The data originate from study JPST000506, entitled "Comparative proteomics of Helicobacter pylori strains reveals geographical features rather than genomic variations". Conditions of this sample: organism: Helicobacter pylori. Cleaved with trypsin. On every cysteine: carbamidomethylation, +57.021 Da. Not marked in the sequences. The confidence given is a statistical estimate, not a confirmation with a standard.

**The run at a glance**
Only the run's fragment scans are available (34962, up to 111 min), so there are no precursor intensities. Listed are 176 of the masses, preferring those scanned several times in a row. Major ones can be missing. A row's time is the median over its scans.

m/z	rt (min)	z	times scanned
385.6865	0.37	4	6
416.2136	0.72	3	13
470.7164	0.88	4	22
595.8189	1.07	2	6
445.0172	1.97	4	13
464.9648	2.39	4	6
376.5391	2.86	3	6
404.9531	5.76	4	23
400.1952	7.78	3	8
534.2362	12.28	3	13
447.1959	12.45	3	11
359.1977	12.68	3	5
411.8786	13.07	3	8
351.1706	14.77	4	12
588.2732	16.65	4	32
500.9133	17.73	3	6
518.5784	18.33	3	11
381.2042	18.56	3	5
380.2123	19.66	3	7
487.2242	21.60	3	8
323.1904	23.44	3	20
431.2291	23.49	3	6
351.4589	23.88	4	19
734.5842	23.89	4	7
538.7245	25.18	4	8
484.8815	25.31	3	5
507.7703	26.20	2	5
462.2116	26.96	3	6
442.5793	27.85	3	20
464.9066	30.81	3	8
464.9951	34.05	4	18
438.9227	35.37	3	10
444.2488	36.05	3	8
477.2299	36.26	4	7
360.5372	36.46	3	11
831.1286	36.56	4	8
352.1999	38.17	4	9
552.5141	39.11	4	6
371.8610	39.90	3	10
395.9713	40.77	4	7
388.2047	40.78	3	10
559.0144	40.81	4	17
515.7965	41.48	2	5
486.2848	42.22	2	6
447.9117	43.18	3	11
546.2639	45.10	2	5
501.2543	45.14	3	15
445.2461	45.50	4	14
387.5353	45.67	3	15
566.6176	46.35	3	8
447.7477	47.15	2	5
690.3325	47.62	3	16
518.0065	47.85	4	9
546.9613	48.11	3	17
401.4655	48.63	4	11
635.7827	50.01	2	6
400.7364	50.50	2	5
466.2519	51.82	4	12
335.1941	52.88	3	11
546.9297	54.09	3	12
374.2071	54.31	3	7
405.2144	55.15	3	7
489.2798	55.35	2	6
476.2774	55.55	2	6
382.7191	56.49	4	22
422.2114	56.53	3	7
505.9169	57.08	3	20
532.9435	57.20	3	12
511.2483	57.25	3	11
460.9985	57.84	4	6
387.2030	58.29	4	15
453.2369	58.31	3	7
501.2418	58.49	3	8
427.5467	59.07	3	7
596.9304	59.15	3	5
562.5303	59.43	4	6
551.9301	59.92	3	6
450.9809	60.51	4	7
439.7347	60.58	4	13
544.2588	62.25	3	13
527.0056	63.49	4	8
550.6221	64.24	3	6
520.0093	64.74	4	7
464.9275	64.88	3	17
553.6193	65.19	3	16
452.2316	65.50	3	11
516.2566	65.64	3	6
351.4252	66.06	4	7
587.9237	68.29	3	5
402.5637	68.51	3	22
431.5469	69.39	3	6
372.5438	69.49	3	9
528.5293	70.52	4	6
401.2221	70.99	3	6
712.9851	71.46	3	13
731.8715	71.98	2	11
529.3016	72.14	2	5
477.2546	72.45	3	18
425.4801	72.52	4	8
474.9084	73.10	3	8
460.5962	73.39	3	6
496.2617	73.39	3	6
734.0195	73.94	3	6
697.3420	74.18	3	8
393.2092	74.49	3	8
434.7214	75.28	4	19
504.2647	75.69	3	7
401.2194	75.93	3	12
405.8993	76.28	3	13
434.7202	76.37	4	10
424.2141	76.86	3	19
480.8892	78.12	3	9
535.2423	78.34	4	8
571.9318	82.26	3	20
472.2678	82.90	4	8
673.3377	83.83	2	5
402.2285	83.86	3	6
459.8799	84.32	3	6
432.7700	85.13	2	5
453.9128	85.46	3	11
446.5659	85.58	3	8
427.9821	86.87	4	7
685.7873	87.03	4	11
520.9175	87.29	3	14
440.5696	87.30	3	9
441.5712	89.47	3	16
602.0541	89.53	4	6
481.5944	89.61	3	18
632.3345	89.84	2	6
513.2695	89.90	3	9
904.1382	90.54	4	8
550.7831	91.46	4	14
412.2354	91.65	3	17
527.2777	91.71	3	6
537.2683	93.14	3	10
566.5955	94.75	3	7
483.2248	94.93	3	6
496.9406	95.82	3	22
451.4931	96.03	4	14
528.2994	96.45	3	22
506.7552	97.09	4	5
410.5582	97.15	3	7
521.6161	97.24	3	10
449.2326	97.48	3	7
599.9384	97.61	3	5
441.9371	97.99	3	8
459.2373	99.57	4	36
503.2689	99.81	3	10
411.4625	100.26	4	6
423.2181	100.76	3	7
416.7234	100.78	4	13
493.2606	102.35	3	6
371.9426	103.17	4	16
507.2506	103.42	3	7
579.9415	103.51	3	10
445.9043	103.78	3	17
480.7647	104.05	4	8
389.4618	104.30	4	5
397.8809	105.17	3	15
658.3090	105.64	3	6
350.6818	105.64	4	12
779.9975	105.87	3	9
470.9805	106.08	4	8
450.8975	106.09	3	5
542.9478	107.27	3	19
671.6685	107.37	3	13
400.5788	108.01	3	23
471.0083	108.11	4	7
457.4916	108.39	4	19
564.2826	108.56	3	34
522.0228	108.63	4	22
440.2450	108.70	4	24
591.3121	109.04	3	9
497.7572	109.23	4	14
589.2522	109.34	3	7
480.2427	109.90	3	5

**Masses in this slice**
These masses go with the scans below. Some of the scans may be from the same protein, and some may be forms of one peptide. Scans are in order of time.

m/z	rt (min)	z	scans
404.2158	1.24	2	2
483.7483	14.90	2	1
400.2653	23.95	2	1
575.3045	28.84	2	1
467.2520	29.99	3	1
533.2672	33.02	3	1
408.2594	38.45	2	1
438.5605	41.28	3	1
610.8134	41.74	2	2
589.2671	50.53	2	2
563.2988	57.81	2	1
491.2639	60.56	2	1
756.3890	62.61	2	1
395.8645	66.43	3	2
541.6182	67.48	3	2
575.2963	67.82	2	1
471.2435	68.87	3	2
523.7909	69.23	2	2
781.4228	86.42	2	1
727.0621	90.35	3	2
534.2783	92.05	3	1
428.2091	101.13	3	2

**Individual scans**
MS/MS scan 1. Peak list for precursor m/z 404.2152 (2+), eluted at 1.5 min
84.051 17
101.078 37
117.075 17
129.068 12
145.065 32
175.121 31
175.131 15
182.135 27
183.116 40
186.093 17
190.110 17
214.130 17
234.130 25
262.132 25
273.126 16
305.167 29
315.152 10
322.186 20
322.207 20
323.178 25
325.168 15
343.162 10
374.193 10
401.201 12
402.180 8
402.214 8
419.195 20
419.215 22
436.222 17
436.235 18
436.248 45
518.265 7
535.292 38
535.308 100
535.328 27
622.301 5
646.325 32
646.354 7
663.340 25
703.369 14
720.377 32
Leading candidate: SGQVNFR
Certainty: 0.99
Protein: Large ribosomal subunit protein uL1 (rplA, P56029)
Assignments: 145.065 b2; 175.121 y1; 273.126 b3; 305.167 y2-NH3; 322.186 y2; 419.195 y3-NH3; 436.235 y3; 518.265 y4-NH3; 535.292 y4; 646.325 y5-NH3; 663.340 y5; 703.369 y6-NH3; 720.377 y6

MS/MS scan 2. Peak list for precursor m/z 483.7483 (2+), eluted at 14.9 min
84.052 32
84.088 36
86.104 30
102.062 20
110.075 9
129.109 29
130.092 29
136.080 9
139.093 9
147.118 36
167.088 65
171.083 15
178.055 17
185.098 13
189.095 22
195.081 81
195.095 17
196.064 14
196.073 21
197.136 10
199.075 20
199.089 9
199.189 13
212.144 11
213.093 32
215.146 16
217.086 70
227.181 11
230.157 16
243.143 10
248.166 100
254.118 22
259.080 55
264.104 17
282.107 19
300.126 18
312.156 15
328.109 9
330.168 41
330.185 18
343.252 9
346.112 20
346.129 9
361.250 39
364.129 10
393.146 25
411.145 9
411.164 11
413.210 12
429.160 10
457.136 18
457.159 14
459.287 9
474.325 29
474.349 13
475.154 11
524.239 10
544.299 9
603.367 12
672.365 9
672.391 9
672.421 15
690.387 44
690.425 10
Leading candidate: EM[Oxidation]SELLTK
Certainty: 0.99
Protein: Tetratricopeptide repeat protein (B0X64_03380, A0A2A6UWK5)
Assignments: 130.092 y1-NH3; 147.118 y1; 213.093 b2-CH4SO; 230.157 y2-H2O; 248.166 y2; 259.080 b2-H2O; 300.126 b3-CH4SO; 312.156 int(SEL-H2O); 330.168 int(SEL); 343.252 y3-H2O; 346.112 b3-H2O; 361.250 y3; 364.129 b3; 474.325 y4; 475.154 b4-H2O; 603.367 y5; 672.391 y6-H2O; 690.387 y6

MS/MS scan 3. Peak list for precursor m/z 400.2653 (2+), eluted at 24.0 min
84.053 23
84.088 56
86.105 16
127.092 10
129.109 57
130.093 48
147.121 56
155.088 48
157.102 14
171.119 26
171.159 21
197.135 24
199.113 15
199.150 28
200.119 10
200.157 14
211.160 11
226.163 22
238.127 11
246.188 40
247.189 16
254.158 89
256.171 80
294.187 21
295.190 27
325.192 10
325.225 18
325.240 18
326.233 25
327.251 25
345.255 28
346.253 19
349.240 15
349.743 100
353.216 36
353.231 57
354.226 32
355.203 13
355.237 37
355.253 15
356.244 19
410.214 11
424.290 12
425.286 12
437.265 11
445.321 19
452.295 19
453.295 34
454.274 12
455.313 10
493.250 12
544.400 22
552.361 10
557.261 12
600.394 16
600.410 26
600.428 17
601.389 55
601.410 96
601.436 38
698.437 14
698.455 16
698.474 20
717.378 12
Leading candidate: TPGVVVVK as its M+1 isotope
Certainty: 0.90
Protein: Lipoprotein (EGM89_02120, A0AB74KNG1)
Assignments: 171.119 a2; 199.113 b2; 246.188 y2; 247.189 y2 13C; 345.255 y3; 349.240 y7++; 349.743 y7++ 13C; 355.203 b4; 454.274 b5; 600.410 y6; 601.410 y6 13C

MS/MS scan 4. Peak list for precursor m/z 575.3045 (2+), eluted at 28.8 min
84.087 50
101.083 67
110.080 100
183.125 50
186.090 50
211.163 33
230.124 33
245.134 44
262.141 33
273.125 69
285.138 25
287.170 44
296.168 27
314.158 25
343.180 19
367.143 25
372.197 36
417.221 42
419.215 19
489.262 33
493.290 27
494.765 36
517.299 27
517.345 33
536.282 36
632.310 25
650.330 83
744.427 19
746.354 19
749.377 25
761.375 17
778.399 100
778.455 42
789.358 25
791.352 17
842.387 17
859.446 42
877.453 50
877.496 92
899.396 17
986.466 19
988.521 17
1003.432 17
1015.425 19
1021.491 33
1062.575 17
Relative to scan 1, the neutral mass is about 342.18 Da heavier. Recurring here: scan 1's b3. Moved by the same mass: that scan's y1 to 517.299 (y4 here), y3 to 778.399 (y6 here), y6 to 1062.575 (y9 here).
Leading candidate: SGQVNFRVDK
Certainty: 0.99
Protein: Large ribosomal subunit protein uL1 (rplA, P56029)
Assignments: 245.134 a3; 262.141 y2; 273.125 b3; 372.197 b4; 494.765 y8-NH3++; 517.299 y4; 761.375 y6-NH3; 778.399 y6; 859.446 y7-H2O; 877.496 y7; 986.466 b9-NH3; 988.521 y8-NH3; 1062.575 y9

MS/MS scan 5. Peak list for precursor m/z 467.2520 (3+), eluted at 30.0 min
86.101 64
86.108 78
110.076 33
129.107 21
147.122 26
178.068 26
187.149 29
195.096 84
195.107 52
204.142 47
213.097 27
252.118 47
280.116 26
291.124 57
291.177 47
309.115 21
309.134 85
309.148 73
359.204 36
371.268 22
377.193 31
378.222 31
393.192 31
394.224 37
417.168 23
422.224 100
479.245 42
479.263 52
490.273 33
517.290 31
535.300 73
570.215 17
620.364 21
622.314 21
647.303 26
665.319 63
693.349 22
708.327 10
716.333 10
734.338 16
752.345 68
Leading candidate: GHNILISGETSSGK
Certainty: 0.99
Protein: Type II/IV secretion system ATPase subunit (RGC53_06875, A0AAW8XFG8)
Assignments: 129.107 y1-H2O; 195.096 b2; 204.142 y2; 291.124 b3-H2O; 291.177 y3; 309.134 b3; 359.204 b7-H2O++; 394.224 a4; 422.224 b4; 479.245 y5; 517.290 b5-H2O; 535.300 b5; 647.303 y7-H2O; 665.319 y7; 734.338 y8-H2O; 752.345 y8

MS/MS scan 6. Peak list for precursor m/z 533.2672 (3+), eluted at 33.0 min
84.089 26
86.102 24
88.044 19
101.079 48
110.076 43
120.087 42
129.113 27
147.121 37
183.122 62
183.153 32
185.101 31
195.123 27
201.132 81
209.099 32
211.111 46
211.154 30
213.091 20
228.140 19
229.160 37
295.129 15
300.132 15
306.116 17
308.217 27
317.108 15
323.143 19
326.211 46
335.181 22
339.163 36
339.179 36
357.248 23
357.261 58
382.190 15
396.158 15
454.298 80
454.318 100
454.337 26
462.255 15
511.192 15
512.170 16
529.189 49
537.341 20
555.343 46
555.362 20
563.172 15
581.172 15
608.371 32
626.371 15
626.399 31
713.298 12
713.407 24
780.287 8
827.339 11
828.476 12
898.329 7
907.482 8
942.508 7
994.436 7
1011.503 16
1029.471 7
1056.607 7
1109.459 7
Leading candidate: EVQPDSNDSATPPIK
Certainty: 0.99
Protein: Flagellar protein (EC547_02915, A0AB37UZT3)
Assignments: 211.111 b2-H2O; 317.108 int(DSN); 339.163 b3-H2O; 357.248 y3; 454.298 y4; 529.189 int(PDSND); 537.341 y5-H2O; 555.343 y5; 608.371 y6-H2O; 626.399 y6; 713.407 y7; 828.476 y8; 942.508 y9; 1011.503 y10-H2O

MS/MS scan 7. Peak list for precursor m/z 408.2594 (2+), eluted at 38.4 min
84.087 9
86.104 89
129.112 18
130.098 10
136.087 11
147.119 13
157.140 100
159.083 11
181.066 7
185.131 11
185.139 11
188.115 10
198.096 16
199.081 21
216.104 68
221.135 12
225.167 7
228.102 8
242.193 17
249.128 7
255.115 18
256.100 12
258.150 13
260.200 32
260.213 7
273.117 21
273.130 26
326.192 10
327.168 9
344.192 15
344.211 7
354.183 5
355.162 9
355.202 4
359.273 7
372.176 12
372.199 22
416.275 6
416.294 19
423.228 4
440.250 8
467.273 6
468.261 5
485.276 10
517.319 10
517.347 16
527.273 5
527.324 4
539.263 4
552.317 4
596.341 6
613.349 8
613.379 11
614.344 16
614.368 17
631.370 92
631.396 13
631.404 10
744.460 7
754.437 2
Leading candidate: AINTGVIK
Certainty: 0.99
Protein: 2-nitropropane dioxygenase (AA973_02810, A0A1A9HAH7)
Assignments: 147.119 y1; 157.140 a2; 185.131 b2; 242.193 y2-H2O; 258.150 int(TGV); 260.200 y2; 359.273 y3; 416.294 y4; 517.347 y5; 613.379 y6-H2O; 614.344 y6-NH3; 631.370 y6; 744.460 y7

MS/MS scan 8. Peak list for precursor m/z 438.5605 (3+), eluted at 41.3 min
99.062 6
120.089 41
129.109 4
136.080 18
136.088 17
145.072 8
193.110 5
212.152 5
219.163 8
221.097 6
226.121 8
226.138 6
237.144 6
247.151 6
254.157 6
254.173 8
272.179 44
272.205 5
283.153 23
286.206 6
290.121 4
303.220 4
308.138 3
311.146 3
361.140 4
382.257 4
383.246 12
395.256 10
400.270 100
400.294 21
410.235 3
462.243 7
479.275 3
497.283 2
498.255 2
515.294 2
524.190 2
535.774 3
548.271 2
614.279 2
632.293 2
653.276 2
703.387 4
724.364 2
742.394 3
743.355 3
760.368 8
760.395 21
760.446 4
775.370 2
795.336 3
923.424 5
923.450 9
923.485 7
Leading candidate: GSVFYGSTDPRK
Certainty: 0.99
Protein: Glutathione hydrolase proenzyme (BIZ48_07095, A0A1Q9JC25)
Assignments: 136.080 Y immonium; 226.121 b3-H2O; 303.220 y2; 361.140 int(GSTD); 382.257 y3-H2O; 383.246 y3-NH3; 400.270 y3; 462.243 y8++; 497.283 y4-H2O; 498.255 y4-NH3; 515.294 y4; 535.774 y9++; 703.387 y6; 742.394 y7-H2O; 743.355 y7-NH3; 760.395 y7; 923.450 y8

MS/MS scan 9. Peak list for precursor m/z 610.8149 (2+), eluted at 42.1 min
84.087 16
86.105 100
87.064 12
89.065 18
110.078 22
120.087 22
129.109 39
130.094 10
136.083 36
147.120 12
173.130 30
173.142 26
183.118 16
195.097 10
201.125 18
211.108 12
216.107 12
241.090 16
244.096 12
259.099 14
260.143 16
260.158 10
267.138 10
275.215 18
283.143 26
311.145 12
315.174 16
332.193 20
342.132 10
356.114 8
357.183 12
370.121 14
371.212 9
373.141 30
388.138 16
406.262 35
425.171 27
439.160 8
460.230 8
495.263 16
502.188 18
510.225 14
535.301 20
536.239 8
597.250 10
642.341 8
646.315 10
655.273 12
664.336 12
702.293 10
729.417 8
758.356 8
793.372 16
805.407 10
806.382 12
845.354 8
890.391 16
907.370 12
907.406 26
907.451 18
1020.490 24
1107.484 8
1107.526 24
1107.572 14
Leading candidate: ISLNEEEMKK
Certainty: 0.99
Protein: Peptidylprolyl isomerase (F7218_04270, A0A7K1P075)
Assignments: 173.130 a2; 183.118 b2-H2O; 201.125 b2; 275.215 y2; 357.183 int(LNE); 370.121 int(EEE-H2O); 373.141 int(NEE); 388.138 int(EEE); 406.262 y3; 535.301 y4; 646.315 y5-H2O; 664.336 y5; 793.372 y6; 890.391 y7-NH3; 907.406 y7; 1020.490 y8; 1107.526 y9

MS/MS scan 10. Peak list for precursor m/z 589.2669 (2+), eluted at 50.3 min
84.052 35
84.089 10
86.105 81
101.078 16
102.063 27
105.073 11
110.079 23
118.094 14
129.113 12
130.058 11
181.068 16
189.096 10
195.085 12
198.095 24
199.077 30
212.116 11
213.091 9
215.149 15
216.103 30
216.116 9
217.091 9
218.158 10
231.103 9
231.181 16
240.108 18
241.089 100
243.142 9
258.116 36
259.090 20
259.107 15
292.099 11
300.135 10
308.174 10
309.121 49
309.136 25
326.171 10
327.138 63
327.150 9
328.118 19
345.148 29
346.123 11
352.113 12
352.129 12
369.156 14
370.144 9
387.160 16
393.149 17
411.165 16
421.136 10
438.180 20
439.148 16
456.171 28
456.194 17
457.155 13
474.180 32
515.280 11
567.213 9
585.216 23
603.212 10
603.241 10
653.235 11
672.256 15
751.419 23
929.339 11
Leading candidate: ESQEESQELV
Certainty: 0.90
Protein: C4-type zinc ribbon domain-containing protein (HGK51_04675, A0ABD7CCL2)
Assignments: 199.077 b2-H2O; 327.138 b3-H2O; 328.118 b3-NH3; 345.148 b3; 346.123 int(EES); 456.171 b4-H2O; 457.155 b4-NH3; 474.180 b4; 585.216 b5-H2O; 603.212 b5; 672.256 b6-H2O; 929.339 b8-H2O

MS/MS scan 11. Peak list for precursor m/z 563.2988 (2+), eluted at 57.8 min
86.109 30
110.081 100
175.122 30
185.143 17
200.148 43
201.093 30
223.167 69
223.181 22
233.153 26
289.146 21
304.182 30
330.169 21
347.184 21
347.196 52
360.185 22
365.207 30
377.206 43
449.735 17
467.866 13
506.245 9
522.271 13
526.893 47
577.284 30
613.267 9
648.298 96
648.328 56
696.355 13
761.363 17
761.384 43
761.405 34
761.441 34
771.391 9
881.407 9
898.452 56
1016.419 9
Leading candidate: NIHIAAEAMR
Certainty: 0.99
Protein: Glutathione hydrolase proenzyme (BIZ48_07095, A0A1Q9JC25)
Assignments: 175.122 y1; 200.148 a2; 289.146 y5++; 347.184 b3-H2O; 360.185 y3-NH3; 365.207 b3; 377.206 y3; 449.735 y8++; 506.245 y4; 577.284 y5; 648.328 y6; 761.405 y7; 881.407 y8-NH3; 898.452 y8

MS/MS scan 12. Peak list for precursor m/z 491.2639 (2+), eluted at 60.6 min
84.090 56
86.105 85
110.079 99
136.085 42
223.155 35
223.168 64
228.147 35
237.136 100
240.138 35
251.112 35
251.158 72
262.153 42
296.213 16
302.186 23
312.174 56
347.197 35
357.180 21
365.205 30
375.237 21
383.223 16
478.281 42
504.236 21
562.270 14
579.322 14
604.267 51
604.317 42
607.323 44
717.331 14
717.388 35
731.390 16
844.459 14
Leading candidate: HLNLEIDK
Certainty: 0.90
Protein: Probable GTP-binding protein EngB (engB, A0ABD7CES0)
Assignments: 223.155 a2; 251.158 b2; 347.197 b3-H2O; 357.180 int(NLE); 365.205 b3; 375.237 y3; 478.281 b4; 579.322 a5; 607.323 b5; 731.390 y6; 844.459 y7

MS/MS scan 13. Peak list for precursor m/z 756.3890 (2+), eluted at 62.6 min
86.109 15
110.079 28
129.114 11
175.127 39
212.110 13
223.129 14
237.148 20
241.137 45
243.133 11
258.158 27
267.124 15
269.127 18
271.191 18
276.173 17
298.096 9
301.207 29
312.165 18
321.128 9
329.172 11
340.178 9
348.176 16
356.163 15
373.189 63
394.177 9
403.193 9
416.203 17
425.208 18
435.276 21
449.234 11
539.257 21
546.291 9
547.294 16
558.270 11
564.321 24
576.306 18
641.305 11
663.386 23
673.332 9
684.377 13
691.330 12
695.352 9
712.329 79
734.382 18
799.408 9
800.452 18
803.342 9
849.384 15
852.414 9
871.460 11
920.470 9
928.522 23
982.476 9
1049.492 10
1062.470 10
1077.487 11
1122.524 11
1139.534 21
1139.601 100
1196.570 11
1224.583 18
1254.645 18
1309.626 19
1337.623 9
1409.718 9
Leading candidate: TRDPNGAHVEFLR
Certainty: 0.99
Protein: Phospho-2-dehydro-3-deoxyheptonate aldolase (DB721_00560, A0A7Z6X8V5)
Assignments: 129.114 R immonium; 175.127 y1; 241.137 b2-NH3; 258.158 b2; 269.127 int(PNG); 356.163 b3-NH3; 373.189 b3; 416.203 b8-H2O++; 425.208 b8++; 435.276 y3; 539.257 b10++; 546.291 y4-H2O; 547.294 y4-NH3; 564.321 y4; 641.305 b6; 663.386 y5; 712.329 b7; 800.452 y6; 849.384 b8; 871.460 y7; 928.522 y8; 1077.487 b10; 1139.601 y10; 1224.583 b11; 1254.645 y11; 1337.623 b12

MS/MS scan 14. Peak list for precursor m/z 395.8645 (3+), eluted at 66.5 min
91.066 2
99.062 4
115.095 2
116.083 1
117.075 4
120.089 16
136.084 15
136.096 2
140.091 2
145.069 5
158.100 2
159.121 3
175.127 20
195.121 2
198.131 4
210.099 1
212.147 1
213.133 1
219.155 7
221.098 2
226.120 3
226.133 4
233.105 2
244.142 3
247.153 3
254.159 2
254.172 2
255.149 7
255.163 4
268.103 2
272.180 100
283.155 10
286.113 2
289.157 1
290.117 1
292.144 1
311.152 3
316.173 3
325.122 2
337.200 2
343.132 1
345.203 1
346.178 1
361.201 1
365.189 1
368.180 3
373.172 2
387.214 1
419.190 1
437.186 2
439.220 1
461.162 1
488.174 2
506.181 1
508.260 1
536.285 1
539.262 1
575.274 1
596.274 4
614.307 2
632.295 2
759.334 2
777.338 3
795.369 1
Compared with scan 8, the neutral mass is about 128.09 Da lighter. Moved by the same mass: scan 8's y2 to 175.127 (y1 here), y3 to 272.180 (y2 here), y4 to 387.214 (y3 here), y7 to 632.295 (y6 here), y8 to 795.369 (y7 here).
Leading candidate: GSVFYGSTDPR
Certainty: 0.99
Protein: Glutathione hydrolase proenzyme (BIZ48_07095, A0A1Q9JC25)
Assignments: 158.100 y1-NH3; 175.127 y1; 226.120 b3-H2O; 254.159 y2-H2O; 255.149 y2-NH3; 272.180 y2; 373.172 b4-H2O; 387.214 y3; 575.274 y5; 614.307 y6-H2O; 632.295 y6; 777.338 y7-H2O; 795.369 y7

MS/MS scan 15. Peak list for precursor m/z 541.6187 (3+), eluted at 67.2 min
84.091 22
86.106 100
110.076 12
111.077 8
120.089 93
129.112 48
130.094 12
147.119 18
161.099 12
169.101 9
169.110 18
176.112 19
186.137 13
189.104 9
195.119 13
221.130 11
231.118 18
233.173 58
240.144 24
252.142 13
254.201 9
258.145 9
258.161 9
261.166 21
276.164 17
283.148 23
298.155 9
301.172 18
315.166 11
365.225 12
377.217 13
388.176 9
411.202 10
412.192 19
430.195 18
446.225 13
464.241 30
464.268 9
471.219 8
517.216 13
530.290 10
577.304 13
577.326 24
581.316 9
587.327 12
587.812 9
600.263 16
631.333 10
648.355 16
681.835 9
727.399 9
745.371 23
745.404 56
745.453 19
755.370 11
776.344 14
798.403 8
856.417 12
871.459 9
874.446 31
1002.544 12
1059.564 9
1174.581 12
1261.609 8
Leading candidate: IFTSN[Deamidated]GKEPAISTEK
Certainty: 0.98
Protein: L-lactate permease (HG562_00650, A0AAE7TS46)
Assignments: 189.104 y3++; 233.173 a2; 258.145 y2-H2O; 261.166 b2; 276.164 y2; 315.166 int(GKE); 377.217 y3; 388.176 int(SN[Deamidated]GK); 430.195 int(N[Deamidated]GKE); 446.225 y4-H2O; 464.241 y4; 530.290 y10++; 577.326 y5; 587.812 y11++; 631.333 y12++; 648.355 y6; 681.835 y13++; 727.399 y7-H2O; 745.404 y7; 755.370 y14++; 856.417 y8-H2O; 874.446 y8; 1002.544 y9; 1059.564 y10; 1174.581 y11; 1261.609 y12

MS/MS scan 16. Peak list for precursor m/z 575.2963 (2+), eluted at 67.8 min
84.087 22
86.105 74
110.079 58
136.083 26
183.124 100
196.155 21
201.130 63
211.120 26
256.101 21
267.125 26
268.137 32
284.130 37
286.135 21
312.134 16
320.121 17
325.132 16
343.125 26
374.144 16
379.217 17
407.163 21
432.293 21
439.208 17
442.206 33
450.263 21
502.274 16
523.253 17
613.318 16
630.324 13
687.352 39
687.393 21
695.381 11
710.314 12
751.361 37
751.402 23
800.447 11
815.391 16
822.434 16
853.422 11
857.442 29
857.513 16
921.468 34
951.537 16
Leading candidate: unassigned

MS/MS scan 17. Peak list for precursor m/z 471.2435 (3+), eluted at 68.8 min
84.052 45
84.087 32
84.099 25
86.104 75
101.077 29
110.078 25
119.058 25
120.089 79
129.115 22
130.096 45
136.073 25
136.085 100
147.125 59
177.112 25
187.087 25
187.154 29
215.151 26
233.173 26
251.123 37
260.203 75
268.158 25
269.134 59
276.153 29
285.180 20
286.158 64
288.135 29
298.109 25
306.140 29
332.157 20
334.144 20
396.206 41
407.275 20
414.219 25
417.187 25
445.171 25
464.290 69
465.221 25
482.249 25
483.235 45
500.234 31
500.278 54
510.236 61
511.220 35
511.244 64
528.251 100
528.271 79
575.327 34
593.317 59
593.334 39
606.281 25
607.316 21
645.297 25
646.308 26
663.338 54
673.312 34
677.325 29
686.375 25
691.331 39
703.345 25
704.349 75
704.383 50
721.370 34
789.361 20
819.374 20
Leading candidate: ERQNYQEGFLK
Certainty: 0.99
Protein: Uncharacterized protein (C2842_00795, A0AAC8SAH8)
Assignments: 129.115 R immonium; 136.073 Y immonium; 260.203 y2; 269.134 b2-NH3; 286.158 b2; 334.144 int(EGF); 396.206 b3-H2O; 407.275 y3; 414.219 b3; 464.290 y4; 465.221 parent-H2O+++; 510.236 b4-H2O; 511.220 b4-NH3; 528.251 b4; 575.327 y5-H2O; 593.334 y5; 663.338 a5; 673.312 b5-H2O; 691.331 b5; 704.349 y6-NH3; 721.370 y6; 819.374 b6

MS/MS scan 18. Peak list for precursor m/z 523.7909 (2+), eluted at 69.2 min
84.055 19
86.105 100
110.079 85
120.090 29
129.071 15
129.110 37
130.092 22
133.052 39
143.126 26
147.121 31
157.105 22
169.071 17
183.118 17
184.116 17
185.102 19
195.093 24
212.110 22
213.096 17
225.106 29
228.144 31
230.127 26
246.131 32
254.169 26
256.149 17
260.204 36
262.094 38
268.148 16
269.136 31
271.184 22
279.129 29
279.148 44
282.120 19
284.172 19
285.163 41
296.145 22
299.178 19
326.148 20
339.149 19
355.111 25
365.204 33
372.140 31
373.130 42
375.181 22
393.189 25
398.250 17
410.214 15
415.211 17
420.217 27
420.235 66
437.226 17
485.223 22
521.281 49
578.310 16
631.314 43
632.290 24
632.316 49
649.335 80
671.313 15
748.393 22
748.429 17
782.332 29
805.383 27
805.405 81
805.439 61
Leading candidate: AGLGVQTCLK
Certainty: 0.99
Protein: Phosphoribosyltransferase (B0X56_04280, A0A2T6SR47)
Assignments: 129.071 b2; 130.092 y1-NH3; 147.121 y1; 260.204 y2; 271.184 a4; 285.163 int(GVQ); 299.178 b4; 375.181 int(TCL); 398.250 b5; 420.235 y3; 521.281 y4; 631.314 y5-H2O; 632.316 y5-NH3; 649.335 y5; 748.393 y6; 805.439 y7

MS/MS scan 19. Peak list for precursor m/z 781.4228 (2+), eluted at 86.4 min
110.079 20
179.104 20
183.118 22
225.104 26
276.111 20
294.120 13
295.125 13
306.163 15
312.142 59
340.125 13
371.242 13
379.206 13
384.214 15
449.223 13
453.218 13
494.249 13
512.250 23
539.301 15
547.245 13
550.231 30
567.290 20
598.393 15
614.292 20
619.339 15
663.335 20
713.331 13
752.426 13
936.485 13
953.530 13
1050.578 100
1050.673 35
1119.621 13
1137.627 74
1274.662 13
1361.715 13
Leading candidate: LSSHSPNLQNIPVR
Certainty: 0.90
Protein: DNA polymerase I (polA, P56105)
Assignments: 183.118 b2-H2O; 371.242 y3; 494.249 b5-H2O; 512.250 b5; 567.290 int(PNLQN); 936.485 y8-NH3; 953.530 y8; 1050.578 y9; 1119.621 y10-H2O; 1137.627 y10; 1274.662 y11; 1361.715 y12

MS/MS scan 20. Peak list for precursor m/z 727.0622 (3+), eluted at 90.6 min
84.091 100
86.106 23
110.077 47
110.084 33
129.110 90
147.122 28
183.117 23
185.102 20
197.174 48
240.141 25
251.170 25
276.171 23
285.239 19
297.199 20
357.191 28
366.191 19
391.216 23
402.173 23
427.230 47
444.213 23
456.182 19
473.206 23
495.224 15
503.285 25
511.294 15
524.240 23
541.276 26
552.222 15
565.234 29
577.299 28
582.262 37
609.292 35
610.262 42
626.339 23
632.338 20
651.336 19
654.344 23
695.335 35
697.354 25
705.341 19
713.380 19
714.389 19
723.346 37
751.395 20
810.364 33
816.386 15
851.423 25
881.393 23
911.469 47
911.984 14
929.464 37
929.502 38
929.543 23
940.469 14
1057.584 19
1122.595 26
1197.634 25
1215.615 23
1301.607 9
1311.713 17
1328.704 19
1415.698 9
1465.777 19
Leading candidate: KIDTANAHLSAKPSIENLEK
Certainty: 0.90
Protein: a variant or close relative of Trigger factor (tig, P56420)
Assignments: 444.213 int(SIEN); 503.285 y4; 511.294 b5-H2O; 626.339 b6-NH3; 632.338 y5; 654.344 int(PSIENL); 697.354 b7-NH3; 714.389 b7; 851.423 b8; 911.469 y8-H2O; 911.984 y17++; 929.502 y8; 1057.584 y9; 1122.595 b11; 1197.634 y11-H2O; 1215.615 y11; 1311.713 y12-NH3; 1328.704 y12; 1465.777 y13

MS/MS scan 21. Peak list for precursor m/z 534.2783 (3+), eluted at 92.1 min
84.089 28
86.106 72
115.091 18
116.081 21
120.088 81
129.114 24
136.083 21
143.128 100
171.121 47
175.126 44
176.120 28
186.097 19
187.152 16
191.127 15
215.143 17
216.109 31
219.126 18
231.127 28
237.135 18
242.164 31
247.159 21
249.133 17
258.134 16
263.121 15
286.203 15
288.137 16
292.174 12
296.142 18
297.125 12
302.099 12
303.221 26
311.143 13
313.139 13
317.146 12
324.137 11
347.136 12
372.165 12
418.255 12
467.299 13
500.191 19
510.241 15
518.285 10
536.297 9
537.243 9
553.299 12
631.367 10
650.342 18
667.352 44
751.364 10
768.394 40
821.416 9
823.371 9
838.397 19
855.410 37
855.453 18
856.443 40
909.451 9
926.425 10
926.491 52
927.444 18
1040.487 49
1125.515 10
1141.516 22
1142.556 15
Leading candidate: GLAAFTNASTNSYKR
Certainty: 0.99
Protein: Glutamine synthetase (glnA, P94845)
Assignments: 129.114 R immonium; 303.221 y2; 536.297 y4-NH3; 553.299 y4; 650.342 y5-NH3; 667.352 y5; 751.364 y6-NH3; 768.394 y6; 838.397 y7-NH3; 855.453 y7; 909.451 y8-NH3; 926.491 y8; 1040.487 y9; 1141.516 y10

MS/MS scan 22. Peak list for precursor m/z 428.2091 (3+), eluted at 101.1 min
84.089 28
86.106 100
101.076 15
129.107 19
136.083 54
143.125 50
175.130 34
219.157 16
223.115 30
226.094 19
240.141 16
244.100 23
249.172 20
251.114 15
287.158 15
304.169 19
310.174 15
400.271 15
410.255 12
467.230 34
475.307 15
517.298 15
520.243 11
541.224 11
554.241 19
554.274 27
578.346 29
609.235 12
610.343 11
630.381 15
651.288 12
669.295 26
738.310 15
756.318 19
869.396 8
Leading candidate: GIQDLSDSYER
Certainty: 0.99
Protein: Putative Outer membrane protein (A0A6F8ERU4)
Assignments: 304.169 y2; 467.230 y3; 554.241 y4; 651.288 y5-H2O; 669.295 y5; 738.310 y6-H2O; 756.318 y6; 869.396 y7

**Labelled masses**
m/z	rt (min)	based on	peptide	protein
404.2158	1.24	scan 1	SGQVNFR	rplA
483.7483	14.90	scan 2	EM[Oxidation]SELLTK	Tetratricopeptide repeat protein (A0A2A6UWK5)
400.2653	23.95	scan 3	TPGVVVVK as its M+1 isotope	Lipoprotein (A0AB74KNG1)
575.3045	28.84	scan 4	SGQVNFRVDK	rplA
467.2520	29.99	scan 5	GHNILISGETSSGK	Type II/IV secretion system ATPase subunit (A0AAW8XFG8)
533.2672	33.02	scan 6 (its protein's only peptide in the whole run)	EVQPDSNDSATPPIK	Flagellar protein (A0AB37UZT3) (rests on one peptide)
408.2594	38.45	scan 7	AINTGVIK	2-nitropropane dioxygenase (A0A1A9HAH7)
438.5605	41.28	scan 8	GSVFYGSTDPRK	Glutathione hydrolase proenzyme (A0A1Q9JC25)
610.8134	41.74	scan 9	ISLNEEEMKK	Peptidylprolyl isomerase (A0A7K1P075)
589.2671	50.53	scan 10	ESQEESQELV	C4-type zinc ribbon domain-containing protein (A0ABD7CCL2)
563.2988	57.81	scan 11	NIHIAAEAMR	Glutathione hydrolase proenzyme (A0A1Q9JC25)
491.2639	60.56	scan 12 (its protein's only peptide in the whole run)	HLNLEIDK	engB (rests on one peptide)
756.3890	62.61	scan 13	TRDPNGAHVEFLR	Phospho-2-dehydro-3-deoxyheptonate aldolase (A0A7Z6X8V5)
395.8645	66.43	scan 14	GSVFYGSTDPR	Glutathione hydrolase proenzyme (A0A1Q9JC25)
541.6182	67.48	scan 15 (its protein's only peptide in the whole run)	IFTSN[Deamidated]GKEPAISTEK	L-lactate permease (A0AAE7TS46) (rests on one peptide)
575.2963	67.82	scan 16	no label	-
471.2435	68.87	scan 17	ERQNYQEGFLK	Uncharacterized protein (A0AAC8SAH8)
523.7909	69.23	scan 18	AGLGVQTCLK	Phosphoribosyltransferase (A0A2T6SR47)
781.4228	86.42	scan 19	LSSHSPNLQNIPVR	polA
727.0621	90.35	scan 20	KIDTANAHLSAKPSIENLEK	a variant or close relative of tig
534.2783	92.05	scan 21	GLAAFTNASTNSYKR	glnA
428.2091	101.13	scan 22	GIQDLSDSYER	Putative Outer membrane protein (A0A6F8ERU4)

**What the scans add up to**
- Scans 1 and 4: 2 peptides of Large ribosomal subunit protein uL1 (rplA, P56029). These scans cover residues 159-168 of its 234 residues.
- Scans 8, 11 and 14: 3 peptides of Glutathione hydrolase proenzyme (BIZ48_07095, A0A1Q9JC25). These scans cover residues 311-320 and 554-565 of its 567 residues.